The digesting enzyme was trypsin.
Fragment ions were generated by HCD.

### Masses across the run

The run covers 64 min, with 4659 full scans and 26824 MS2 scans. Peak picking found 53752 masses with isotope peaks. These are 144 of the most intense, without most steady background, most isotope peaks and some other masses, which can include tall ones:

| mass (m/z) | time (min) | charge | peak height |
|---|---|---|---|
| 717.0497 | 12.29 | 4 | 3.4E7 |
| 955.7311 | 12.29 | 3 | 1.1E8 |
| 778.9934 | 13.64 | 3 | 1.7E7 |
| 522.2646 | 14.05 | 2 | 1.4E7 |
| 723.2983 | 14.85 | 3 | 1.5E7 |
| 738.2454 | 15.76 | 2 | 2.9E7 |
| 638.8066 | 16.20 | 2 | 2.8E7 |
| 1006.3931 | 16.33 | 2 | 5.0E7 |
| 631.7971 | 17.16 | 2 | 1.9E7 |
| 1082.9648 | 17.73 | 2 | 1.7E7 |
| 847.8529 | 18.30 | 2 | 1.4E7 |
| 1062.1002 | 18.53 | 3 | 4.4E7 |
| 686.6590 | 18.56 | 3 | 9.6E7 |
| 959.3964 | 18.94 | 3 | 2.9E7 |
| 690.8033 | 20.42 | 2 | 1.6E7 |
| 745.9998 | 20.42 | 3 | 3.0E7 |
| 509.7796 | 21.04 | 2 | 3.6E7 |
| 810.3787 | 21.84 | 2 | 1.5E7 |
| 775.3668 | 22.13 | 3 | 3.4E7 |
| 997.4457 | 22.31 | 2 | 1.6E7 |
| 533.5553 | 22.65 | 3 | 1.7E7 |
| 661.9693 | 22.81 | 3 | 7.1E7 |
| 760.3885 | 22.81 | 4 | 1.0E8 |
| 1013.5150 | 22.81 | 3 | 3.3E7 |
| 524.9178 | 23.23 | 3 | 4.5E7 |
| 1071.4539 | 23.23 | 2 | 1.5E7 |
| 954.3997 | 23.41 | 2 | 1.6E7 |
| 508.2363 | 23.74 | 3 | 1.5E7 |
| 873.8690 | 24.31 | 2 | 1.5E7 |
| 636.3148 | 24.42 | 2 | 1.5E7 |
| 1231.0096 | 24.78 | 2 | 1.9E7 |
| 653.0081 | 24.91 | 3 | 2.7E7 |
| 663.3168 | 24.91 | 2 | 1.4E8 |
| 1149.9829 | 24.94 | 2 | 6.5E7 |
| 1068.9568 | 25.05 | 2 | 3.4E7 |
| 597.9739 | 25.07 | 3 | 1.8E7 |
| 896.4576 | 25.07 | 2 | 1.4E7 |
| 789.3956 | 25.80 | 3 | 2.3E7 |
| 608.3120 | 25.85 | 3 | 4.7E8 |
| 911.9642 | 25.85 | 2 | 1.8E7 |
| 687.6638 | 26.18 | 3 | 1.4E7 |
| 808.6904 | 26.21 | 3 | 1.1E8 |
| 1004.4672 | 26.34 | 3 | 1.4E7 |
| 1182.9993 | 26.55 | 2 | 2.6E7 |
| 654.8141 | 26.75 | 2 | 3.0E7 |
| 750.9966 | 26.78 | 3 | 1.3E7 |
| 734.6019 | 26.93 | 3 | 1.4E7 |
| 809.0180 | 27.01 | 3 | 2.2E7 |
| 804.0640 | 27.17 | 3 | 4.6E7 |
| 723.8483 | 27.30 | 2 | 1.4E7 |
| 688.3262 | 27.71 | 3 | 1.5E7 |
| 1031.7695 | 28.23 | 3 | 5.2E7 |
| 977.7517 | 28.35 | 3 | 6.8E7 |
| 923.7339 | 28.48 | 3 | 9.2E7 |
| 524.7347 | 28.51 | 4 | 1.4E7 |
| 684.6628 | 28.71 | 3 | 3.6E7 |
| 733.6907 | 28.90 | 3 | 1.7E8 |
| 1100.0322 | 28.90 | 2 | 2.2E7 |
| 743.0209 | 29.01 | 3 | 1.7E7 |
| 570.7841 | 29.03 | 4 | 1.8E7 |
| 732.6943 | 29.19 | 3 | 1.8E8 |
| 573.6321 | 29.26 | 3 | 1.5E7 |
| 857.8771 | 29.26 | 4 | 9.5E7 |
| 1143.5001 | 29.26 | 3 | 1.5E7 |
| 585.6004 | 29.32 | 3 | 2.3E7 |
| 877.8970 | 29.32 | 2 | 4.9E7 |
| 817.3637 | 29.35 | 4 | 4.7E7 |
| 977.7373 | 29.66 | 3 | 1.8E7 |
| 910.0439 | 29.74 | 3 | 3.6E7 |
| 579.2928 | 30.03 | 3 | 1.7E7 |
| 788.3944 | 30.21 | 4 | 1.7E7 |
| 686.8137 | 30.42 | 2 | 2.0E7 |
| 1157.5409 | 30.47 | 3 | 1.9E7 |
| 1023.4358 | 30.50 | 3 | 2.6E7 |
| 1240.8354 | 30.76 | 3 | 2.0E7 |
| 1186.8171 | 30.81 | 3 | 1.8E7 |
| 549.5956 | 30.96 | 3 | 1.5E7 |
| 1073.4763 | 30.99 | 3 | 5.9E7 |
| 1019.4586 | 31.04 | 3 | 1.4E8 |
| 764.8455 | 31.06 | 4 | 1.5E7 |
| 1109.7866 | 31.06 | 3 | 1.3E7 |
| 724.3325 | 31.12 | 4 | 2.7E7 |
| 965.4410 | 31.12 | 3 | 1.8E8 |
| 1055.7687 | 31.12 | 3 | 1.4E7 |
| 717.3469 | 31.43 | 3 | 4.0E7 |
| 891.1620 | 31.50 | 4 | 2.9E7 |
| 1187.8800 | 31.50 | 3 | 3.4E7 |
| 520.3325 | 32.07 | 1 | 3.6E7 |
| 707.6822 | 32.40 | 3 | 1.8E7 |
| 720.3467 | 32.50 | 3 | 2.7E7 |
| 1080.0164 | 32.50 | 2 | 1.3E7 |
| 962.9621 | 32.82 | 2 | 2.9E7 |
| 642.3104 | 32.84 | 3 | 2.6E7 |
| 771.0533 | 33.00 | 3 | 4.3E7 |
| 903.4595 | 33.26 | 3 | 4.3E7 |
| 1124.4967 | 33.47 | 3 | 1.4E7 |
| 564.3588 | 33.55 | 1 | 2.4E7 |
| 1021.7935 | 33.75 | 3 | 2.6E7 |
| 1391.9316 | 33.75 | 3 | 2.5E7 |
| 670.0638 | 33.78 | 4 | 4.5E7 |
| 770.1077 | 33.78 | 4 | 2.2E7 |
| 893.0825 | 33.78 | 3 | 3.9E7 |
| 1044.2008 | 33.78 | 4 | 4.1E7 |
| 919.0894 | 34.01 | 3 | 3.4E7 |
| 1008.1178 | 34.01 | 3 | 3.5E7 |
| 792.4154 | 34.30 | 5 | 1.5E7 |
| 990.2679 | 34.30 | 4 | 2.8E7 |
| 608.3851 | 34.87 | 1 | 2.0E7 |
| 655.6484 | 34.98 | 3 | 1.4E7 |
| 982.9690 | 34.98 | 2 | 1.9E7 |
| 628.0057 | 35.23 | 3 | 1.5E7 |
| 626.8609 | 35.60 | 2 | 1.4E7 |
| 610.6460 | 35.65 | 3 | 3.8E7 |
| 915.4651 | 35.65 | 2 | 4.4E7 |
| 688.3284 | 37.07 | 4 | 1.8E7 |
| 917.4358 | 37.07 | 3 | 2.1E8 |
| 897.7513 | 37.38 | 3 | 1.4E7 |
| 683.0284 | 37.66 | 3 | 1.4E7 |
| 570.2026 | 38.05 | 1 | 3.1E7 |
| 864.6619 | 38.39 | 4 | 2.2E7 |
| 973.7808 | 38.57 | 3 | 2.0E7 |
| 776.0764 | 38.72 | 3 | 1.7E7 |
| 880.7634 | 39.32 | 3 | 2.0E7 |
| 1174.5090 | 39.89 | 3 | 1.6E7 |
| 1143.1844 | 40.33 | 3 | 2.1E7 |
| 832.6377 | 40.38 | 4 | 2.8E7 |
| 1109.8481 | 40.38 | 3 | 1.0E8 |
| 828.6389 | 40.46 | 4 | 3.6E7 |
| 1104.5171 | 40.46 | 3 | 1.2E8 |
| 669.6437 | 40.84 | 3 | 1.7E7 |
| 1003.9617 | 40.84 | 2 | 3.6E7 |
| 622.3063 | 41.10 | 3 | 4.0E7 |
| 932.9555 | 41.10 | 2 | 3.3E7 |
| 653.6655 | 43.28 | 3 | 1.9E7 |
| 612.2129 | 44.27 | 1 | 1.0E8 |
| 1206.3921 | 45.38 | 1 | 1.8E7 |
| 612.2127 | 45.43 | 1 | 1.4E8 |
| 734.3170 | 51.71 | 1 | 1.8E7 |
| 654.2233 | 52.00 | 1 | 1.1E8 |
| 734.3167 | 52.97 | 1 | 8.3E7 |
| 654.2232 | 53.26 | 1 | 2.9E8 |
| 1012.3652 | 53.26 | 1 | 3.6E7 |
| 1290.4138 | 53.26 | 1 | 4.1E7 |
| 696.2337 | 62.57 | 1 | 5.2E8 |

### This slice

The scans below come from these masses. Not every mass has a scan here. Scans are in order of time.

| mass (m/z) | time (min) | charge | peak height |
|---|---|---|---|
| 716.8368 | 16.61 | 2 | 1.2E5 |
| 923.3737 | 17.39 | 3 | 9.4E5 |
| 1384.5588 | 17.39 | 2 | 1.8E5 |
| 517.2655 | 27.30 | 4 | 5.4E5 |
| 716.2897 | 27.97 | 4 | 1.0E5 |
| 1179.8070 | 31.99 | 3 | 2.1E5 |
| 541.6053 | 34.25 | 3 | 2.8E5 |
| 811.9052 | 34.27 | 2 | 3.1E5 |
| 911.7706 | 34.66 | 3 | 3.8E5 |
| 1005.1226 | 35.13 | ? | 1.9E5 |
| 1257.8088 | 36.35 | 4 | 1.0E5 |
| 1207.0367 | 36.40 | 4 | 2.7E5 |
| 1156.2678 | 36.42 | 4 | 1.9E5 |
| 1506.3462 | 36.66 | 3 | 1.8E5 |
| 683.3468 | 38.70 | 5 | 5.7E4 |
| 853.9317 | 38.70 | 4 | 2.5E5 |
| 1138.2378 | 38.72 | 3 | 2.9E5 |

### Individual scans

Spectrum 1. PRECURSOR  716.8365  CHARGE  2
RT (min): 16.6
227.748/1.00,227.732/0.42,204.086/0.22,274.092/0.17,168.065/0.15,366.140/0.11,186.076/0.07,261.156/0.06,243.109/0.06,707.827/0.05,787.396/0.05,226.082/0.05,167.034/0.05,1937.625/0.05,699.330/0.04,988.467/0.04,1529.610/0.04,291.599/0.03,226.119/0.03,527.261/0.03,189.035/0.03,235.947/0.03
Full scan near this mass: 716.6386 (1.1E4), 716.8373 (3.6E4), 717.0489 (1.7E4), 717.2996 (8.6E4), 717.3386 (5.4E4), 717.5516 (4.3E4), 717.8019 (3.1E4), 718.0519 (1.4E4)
Call: NQTTNSPTDNVNK
Confidence: very likely, 90%
Next best: none
Ion assignments:
y2 261.16
y7 787.40
y9 988.47
b2 243.11
b2-NH3 226.08
precursor-H2O(2+) 707.83

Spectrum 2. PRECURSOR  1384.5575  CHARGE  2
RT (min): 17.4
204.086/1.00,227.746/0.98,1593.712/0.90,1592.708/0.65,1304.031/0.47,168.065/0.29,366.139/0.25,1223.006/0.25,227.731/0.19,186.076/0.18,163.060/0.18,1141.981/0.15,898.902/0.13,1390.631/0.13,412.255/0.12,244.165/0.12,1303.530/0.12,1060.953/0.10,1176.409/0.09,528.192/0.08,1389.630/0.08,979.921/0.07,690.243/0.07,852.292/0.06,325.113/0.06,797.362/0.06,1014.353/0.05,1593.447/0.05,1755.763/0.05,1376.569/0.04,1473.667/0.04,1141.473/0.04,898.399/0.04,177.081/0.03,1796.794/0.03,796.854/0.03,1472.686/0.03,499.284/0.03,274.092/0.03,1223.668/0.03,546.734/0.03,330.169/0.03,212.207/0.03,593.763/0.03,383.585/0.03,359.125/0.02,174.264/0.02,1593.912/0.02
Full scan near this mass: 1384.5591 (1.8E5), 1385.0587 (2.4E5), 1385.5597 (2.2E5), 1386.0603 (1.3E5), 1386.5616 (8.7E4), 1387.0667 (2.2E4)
Call: VETGEN[Glycan:HexNAc2Hex6]C[Carbamidomethyl]TSPAPK
Confidence: very likely, 90%
Next best: none
Ion assignments:
y2 244.17
y4 412.26
y5 499.28
b3 330.17
ox HexNAc-2H2O 168.07
ox HexNAc-H2O 186.08
ox HexNAc 204.09
ox HexHexNAc 366.14
ox Hex2HexNAc 528.19
Y1(2+) 796.85
Y2(2+) 898.40
Y5(2+) 1141.47
Y0 1389.63
Y1 1592.71
Y1(2+) M+1 797.36
Y0 M+1 1390.63
Y1 M+1 1593.71

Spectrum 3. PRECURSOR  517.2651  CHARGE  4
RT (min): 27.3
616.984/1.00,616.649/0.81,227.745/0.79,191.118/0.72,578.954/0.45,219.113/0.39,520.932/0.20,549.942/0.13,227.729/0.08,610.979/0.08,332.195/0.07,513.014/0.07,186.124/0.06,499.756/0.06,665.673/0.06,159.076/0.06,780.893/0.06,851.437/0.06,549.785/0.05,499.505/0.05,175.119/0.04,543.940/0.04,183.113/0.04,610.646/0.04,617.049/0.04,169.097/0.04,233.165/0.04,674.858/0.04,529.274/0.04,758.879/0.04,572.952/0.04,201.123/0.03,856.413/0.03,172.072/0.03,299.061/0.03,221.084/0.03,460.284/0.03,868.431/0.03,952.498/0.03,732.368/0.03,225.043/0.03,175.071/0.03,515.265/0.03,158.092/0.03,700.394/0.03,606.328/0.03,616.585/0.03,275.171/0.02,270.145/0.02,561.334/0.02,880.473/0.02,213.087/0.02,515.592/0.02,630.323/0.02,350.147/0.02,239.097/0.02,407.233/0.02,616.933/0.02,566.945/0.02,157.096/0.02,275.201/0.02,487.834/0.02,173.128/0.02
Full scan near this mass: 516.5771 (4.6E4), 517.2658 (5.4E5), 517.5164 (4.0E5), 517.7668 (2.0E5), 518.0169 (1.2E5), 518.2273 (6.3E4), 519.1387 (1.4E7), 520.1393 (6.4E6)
Call: AFLSSPDHLNRPINGN[Deamidated]GKQ
Confidence: toss-up, 45%
Next best: AFLSSPDHLNRPIN[Deamidated]GNGKQ - toss-up, 40%; AFLSSPDHLN[Deamidated]RPINGNGKQ - long shot, 5%
The site of the modification is ambiguous.
Ion assignments for the leading candidate:
y2 275.17
y10(2+) 549.79
y11(2+) 606.33
y12(2+) 674.86
y13(2+) 732.37
y14(2+) 780.89
y14(3+) 520.93
y15(3+) 549.94
y17(3+) 616.65
y18(3+) 665.67
y18(4+) 499.51
b2 219.11
b3 332.20
b16(3+) 578.95
a2 191.12
precursor-NH3(4+) 513.01
internal-NG 172.07
internal-LS-CO 173.13
internal-SS 175.07
internal-LS-H2O 183.11
internal-GK 186.12
internal-LS 201.12
internal-PD 213.09
internal-PDH 350.15
y18(4+) M+1 499.76
y17(3+) M+1 616.98

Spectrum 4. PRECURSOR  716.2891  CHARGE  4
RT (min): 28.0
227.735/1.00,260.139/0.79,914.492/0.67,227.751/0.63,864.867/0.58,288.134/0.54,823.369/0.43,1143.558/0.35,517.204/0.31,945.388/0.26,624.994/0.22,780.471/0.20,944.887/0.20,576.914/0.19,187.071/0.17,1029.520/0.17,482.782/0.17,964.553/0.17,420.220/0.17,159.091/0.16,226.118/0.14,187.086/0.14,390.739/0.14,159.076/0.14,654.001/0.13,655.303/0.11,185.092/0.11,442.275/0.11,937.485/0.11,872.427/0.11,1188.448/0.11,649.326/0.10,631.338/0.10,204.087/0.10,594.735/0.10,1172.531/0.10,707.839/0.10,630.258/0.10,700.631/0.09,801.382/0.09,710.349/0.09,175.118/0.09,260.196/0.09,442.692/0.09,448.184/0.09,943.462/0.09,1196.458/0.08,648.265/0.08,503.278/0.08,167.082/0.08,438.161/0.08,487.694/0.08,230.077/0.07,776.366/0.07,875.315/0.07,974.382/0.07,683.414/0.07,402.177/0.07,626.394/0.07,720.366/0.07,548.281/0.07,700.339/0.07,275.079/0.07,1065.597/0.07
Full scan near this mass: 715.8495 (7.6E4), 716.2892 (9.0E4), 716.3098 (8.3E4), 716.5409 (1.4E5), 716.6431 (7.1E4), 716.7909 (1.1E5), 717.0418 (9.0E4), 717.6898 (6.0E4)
Call: C[Carbamidomethyl]NPGTGQC[Carbamidomethyl]VC[Carbamidomethyl]PTGWVGEQC[Carbamidomethyl]QHC[Carbamidomethyl]GGR
Confidence: very likely, 90%
Next best: none
Ion assignments:
y1 175.12
y10 1188.45
y10(2+) 594.74
y15(2+) 864.87
y15(3+) 576.91
y16(2+) 944.89
y16(3+) 630.26
b2 275.08
b8 875.32
b9 974.38
immonium W 159.09
y16(2+) M+1 945.39

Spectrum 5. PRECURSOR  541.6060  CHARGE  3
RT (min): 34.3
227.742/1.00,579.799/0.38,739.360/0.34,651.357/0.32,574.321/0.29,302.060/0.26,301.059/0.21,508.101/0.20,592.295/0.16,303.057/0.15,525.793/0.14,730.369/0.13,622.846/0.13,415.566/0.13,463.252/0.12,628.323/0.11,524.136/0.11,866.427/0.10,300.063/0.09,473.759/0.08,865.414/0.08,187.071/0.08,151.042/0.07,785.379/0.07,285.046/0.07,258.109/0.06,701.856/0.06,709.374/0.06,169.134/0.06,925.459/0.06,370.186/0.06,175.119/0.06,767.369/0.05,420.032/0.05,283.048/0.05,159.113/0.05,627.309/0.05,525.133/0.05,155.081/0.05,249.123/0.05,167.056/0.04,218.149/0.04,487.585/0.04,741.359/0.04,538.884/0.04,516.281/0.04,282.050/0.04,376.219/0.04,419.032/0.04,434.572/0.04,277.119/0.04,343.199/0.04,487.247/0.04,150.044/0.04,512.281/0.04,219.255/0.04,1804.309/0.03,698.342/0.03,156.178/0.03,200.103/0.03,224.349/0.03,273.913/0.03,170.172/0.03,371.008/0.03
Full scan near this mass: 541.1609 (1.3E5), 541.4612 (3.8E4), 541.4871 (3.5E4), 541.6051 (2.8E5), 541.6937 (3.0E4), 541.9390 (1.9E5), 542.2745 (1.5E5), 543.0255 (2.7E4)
Call: ADALQAGASVFESSAAK
Confidence: near certain, 99%
Next best: none
Ion assignments:
y2 218.15
y4 376.22
y5 463.25
y6 592.30
y7 739.36
y7(2+) 370.19
y9 925.46
b2 187.07
b3 258.11
b7 627.31
b8 698.34
b9 785.38
b9-H2O 767.37
b10-H2O 866.43

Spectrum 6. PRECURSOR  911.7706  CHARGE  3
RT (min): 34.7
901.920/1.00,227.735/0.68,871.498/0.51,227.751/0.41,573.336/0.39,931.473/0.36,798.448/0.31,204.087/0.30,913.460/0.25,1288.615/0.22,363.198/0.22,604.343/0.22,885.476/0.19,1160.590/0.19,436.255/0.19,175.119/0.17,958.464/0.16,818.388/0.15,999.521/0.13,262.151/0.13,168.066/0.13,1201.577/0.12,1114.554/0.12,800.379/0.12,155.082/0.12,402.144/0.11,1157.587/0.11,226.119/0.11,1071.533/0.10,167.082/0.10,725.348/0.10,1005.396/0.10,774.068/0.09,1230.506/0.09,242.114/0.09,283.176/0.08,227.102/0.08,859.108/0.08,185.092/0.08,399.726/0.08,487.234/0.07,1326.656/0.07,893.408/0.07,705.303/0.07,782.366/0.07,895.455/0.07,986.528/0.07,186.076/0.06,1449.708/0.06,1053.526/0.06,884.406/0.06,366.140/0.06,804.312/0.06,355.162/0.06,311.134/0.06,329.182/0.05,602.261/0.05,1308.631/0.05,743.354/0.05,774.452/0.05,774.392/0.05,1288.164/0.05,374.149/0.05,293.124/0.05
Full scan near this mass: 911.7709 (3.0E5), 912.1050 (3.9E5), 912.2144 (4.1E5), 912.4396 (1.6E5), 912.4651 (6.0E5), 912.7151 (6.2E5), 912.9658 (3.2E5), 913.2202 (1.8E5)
Call: QTSSSVDIIPGSC[Carbamidomethyl]ISSN[Deamidated]NSPQPLTSR
Confidence: near certain, 98%
Next best: none
Ion assignments:
y1 175.12
y2 262.15
y3 363.20
y5 573.34
y7 798.45
y7(2+) 399.73
y8 885.48
y9 999.52
y10 1114.55
y11 1201.58
y12 1288.62
y17(2+) 901.92
y18(2+) 958.46
b7 705.30
b8 818.39
b9 931.47
y17-NH3(2+) 893.41
b8-H2O 800.38
b9-H2O 913.46
internal-PG 155.08
internal-SP-H2O 167.08
internal-SP 185.09
internal-PQ 226.12
internal-PGS 242.11
internal-PGSC[Carbamidomethyl] 402.14
internal-PQPL 436.26
internal-PGSC[Carbamidomethyl]IS 602.26

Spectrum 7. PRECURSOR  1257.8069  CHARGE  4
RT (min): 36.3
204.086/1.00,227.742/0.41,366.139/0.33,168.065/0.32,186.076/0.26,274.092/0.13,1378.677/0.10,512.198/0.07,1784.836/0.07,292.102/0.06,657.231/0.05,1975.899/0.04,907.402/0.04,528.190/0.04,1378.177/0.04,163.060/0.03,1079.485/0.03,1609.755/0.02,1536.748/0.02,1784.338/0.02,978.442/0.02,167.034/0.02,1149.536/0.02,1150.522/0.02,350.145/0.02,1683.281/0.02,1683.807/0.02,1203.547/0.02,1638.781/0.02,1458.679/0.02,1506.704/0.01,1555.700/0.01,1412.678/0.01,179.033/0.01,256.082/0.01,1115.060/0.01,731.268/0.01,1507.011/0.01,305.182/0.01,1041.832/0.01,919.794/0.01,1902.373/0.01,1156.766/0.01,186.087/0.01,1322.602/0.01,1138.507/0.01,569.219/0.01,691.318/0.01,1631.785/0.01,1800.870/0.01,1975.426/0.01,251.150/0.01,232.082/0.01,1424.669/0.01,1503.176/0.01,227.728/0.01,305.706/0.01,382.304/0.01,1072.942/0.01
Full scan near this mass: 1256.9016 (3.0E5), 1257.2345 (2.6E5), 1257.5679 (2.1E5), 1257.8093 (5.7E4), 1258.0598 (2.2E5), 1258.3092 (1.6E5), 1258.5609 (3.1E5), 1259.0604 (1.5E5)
Call: unassigned

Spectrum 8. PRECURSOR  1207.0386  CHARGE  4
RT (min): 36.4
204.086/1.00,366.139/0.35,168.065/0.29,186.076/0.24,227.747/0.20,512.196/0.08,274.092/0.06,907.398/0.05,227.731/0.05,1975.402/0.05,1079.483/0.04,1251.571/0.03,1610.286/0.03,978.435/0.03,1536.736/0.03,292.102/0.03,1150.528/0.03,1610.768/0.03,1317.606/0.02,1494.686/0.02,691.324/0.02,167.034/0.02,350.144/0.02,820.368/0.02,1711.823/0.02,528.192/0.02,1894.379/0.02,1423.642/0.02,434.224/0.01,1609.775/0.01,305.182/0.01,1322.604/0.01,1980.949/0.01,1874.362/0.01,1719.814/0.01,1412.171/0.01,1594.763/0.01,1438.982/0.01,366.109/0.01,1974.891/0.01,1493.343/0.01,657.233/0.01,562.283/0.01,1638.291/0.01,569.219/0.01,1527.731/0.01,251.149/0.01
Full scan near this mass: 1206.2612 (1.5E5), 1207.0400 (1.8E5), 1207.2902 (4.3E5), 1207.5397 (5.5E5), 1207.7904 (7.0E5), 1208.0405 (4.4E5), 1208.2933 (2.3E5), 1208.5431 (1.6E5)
Call: LHPNVTLDGESLVATATATASEEQEGTK carrying about 1956 Da of N-glycan of unsettled composition
Confidence: very likely, 90%
Next best: none
Ion assignments:
y3 305.18
y4 434.22
y5 562.28
y6 691.32
y7 820.37
y8 907.40
y9 978.44
y10 1079.48
y11 1150.53
y12 1251.57
y13 1322.60
y14 1423.64
y15 1494.69
b2 251.15
ox HexNAc-2H2O 168.07
ox HexNAc-H2O 186.08
ox HexNAc 204.09
ox HexHexNAc 366.14
ox HexHexNAcFuc 512.20
ox Hex2HexNAc 528.19
Y1(2+) 1536.74
Y1+Fuc(2+) 1609.78
Y2(2+) 1638.29
Y1+Fuc(2+) M+1 1610.29

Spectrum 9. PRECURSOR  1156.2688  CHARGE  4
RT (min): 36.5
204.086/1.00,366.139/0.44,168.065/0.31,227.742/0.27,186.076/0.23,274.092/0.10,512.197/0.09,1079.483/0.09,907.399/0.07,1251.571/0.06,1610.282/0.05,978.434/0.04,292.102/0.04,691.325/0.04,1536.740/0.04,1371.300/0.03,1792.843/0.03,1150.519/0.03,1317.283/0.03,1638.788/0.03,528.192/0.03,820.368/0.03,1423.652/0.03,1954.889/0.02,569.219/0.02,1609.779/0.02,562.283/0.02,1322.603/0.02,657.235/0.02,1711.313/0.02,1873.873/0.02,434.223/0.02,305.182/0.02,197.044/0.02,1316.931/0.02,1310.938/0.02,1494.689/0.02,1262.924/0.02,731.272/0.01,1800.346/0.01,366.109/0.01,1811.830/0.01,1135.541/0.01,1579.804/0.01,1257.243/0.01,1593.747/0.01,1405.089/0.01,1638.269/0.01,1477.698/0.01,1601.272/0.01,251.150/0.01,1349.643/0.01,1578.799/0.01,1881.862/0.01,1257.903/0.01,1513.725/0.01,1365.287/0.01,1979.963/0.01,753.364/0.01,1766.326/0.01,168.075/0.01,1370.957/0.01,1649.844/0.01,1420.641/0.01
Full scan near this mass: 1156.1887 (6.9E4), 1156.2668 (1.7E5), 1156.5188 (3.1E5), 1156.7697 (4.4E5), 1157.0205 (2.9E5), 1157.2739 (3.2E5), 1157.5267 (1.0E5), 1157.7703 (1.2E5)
Call: LHPNVTLDGESLVATATATASEEQEGTK carrying about 1753 Da of N-glycan of unsettled composition
Confidence: very likely, 90%
Next best: none
Ion assignments:
y3 305.18
y4 434.22
y5 562.28
y6 691.33
y7 820.37
y8 907.40
y9 978.43
y10 1079.48
y11 1150.52
y12 1251.57
y13 1322.60
y14 1423.65
y15 1494.69
y16 1593.75
b2 251.15
ox HexNAc-2H2O 168.07
ox HexNAc-H2O 186.08
ox HexNAc 204.09
ox HexHexNAc 366.14
ox HexHexNAcFuc 512.20
ox Hex2HexNAc 528.19
Y1(2+) 1536.74
Y1+Fuc(2+) 1609.78
Y2(2+) 1638.27
Y2+Fuc(2+) 1711.31
Y4(2+) 1800.35
Y1+Fuc(2+) M+1 1610.28

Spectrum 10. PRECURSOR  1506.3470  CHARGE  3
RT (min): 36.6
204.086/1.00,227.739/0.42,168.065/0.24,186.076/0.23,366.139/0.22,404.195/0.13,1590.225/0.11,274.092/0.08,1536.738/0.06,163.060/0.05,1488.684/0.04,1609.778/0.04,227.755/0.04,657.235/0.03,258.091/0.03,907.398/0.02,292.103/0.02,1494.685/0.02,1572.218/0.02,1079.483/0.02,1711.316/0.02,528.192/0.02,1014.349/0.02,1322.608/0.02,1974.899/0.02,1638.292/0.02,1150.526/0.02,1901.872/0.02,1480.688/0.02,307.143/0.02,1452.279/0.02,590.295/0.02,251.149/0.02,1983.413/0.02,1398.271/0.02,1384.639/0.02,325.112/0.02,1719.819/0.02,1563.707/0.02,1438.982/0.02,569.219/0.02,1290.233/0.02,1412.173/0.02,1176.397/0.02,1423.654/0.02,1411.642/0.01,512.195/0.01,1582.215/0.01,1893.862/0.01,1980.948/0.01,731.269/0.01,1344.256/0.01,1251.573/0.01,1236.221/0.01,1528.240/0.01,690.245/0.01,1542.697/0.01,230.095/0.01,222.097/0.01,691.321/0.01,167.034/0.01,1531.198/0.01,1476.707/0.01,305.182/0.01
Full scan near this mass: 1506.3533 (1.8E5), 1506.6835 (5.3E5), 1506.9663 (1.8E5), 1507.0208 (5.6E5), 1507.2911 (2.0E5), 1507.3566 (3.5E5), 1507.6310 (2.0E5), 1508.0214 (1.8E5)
Call: LHPNVTLDGESLVATATATASEEQEGTK plus an N-glycan near 1648 Da; its composition is open
Confidence: very likely, 90%
Next best: none
Ion assignments:
y3 305.18
y6 691.32
y8 907.40
y10 1079.48
y11 1150.53
y12 1251.57
y13 1322.61
y14 1423.65
y15 1494.69
b2 251.15
y15-H2O 1476.71
ox HexNAc-2H2O 168.07
ox HexNAc-H2O 186.08
ox HexNAc 204.09
ox HexHexNAc 366.14
ox HexHexNAcFuc 512.20
ox Hex2HexNAc 528.19
Y1(2+) 1536.74
Y1+Fuc(2+) 1609.78
Y2(2+) 1638.29
Y2+Fuc(2+) 1711.32

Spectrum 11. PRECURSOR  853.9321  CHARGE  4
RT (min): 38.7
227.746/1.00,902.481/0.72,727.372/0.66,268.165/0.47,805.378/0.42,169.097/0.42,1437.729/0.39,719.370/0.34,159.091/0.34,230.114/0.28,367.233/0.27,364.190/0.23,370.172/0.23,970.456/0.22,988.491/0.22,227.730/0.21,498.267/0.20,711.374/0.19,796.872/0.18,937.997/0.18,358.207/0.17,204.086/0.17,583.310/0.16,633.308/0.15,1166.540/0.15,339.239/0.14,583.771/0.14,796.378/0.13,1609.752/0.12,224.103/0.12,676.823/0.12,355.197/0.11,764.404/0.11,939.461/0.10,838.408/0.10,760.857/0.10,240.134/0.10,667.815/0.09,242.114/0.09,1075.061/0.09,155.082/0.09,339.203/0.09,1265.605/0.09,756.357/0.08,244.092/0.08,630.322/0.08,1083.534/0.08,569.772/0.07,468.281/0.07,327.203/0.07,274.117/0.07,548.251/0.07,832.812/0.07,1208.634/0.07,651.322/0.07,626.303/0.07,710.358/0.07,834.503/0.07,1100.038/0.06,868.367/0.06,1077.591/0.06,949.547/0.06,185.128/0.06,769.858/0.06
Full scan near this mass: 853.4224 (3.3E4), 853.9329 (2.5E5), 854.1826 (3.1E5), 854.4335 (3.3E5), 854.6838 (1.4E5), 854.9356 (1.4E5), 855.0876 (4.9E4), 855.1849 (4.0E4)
Call: INNAHTIGC[Carbamidomethyl]NAVSWAPAVVPGSLIDQPSGQKPN
Confidence: very likely, 90%
Next best: none
Ion assignments:
y2 230.11
y3 358.21
y6 630.32
y7 727.37
y7(2+) 364.19
y9 970.46
y10 1083.53
y14 1437.73
y14(2+) 719.37
y18(2+) 902.48
y19(2+) 938.00
b6 651.32
b7 764.40
b10(2+) 548.25
b11 1166.54
b11(2+) 583.77
b12 1265.61
b12(2+) 633.31
b13(2+) 676.82
b14(2+) 769.86
b15 1609.75
b15(2+) 805.38
b19(2+) 988.49
y8-NH3 838.41
b13-H2O(2+) 667.82
b14-H2O(2+) 760.86
b15-H2O(2+) 796.38
b15-NH3(2+) 796.87
b22-H2O(2+) 1100.04
internal-PG 155.08
internal-AP 169.10
internal-PGS-H2O 224.10
internal-APA 240.13
internal-PGS 242.11
internal-DQ 244.09
internal-PAV 268.17
internal-SW 274.12
internal-APAV 339.20
internal-PGSL 355.20
internal-PAVV 367.23
internal-QPSG 370.17
internal-PGSLI 468.28
internal-PSGQK 498.27
internal-PGSLID 583.31
immonium W 159.09

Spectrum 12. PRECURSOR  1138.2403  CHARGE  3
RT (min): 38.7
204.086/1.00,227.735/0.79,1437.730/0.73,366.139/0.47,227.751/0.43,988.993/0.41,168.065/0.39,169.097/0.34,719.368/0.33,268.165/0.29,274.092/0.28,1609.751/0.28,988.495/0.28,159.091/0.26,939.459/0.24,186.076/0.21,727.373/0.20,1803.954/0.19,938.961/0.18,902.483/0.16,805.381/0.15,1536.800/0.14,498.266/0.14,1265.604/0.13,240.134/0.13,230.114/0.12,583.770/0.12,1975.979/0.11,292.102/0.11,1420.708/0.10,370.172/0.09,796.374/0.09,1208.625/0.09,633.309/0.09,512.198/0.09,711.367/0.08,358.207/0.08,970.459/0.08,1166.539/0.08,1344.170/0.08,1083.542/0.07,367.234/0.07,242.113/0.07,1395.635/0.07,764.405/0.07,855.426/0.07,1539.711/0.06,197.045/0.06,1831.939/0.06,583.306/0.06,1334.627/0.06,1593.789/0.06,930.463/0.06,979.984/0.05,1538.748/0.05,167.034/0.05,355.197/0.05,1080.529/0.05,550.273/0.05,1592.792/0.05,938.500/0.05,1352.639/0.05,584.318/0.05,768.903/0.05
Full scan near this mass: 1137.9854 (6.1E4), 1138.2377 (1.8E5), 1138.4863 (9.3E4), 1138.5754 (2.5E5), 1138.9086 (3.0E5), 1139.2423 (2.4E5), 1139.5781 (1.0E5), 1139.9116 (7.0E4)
Same neutral mass as scan 11, at another charge and at about the same time. Shared peaks include scan 11's y2, y3, y7, y9, y10, y14, y14(2+) and y18(2+).
Call: INNAHTIGC[Carbamidomethyl]NAVSWAPAVVPGSLIDQPSGQKPN
Confidence: very likely, 90%
Next best: none
Ion assignments:
y2 230.11
y3 358.21
y7 727.37
y8 855.43
y9 970.46
y10 1083.54
y14 1437.73
y14(2+) 719.37
y15 1536.80
y15(2+) 768.90
y18 1803.95
y18(2+) 902.48
b5 550.27
b7 764.41
b11 1166.54
b11(2+) 583.77
b12 1265.60
b12(2+) 633.31
b13 1352.64
b15 1609.75
b15(2+) 805.38
b18(2+) 938.96
b19 1975.98
b19(2+) 988.50
y14-NH3 1420.71
b13-H2O 1334.63
b15-H2O(2+) 796.37
b19-NH3(2+) 979.98
internal-AP 169.10
internal-APA 240.13
internal-PGS 242.11
internal-PAV 268.17
internal-PGSL 355.20
internal-PAVV 367.23
internal-QPSG 370.17
internal-PSGQK 498.27
internal-PGSLID 583.31
immonium W 159.09
b18(2+) M+1 939.46
b19(2+) M+1 988.99

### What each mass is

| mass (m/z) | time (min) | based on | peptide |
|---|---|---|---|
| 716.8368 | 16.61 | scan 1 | NQTTNSPTDNVNK |
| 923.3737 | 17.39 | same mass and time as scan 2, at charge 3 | VETGEN[Glycan:HexNAc2Hex6]C[Carbamidomethyl]TSPAPK |
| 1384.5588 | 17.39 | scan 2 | VETGEN[Glycan:HexNAc2Hex6]C[Carbamidomethyl]TSPAPK |
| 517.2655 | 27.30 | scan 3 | AFLSSPDHLNRPINGN[Deamidated]GKQ (site uncertain) |
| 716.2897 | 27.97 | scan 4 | C[Carbamidomethyl]NPGTGQC[Carbamidomethyl]VC[Carbamidomethyl]PTGWVGEQC[Carbamidomethyl]QHC[Carbamidomethyl]GGR |
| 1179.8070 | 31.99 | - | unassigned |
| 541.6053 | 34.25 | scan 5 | ADALQAGASVFESSAAK |
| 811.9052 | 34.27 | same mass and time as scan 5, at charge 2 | ADALQAGASVFESSAAK |
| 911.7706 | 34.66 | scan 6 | QTSSSVDIIPGSC[Carbamidomethyl]ISSN[Deamidated]NSPQPLTSR |
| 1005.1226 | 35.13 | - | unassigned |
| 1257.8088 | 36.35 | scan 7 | unassigned |
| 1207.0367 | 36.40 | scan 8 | LHPNVTLDGESLVATATATASEEQEGTK carrying about 1956 Da of N-glycan of unsettled composition |
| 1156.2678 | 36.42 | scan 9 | LHPNVTLDGESLVATATATASEEQEGTK, glycosylated (about 1753 Da of glycan, composition uncertain) |
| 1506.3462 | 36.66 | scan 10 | LHPNVTLDGESLVATATATASEEQEGTK plus an N-glycan near 1648 Da; its composition is open |
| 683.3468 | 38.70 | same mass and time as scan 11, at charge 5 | INNAHTIGC[Carbamidomethyl]NAVSWAPAVVPGSLIDQPSGQKPN |
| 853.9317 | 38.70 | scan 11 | INNAHTIGC[Carbamidomethyl]NAVSWAPAVVPGSLIDQPSGQKPN |
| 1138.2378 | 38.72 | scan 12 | INNAHTIGC[Carbamidomethyl]NAVSWAPAVVPGSLIDQPSGQKPN |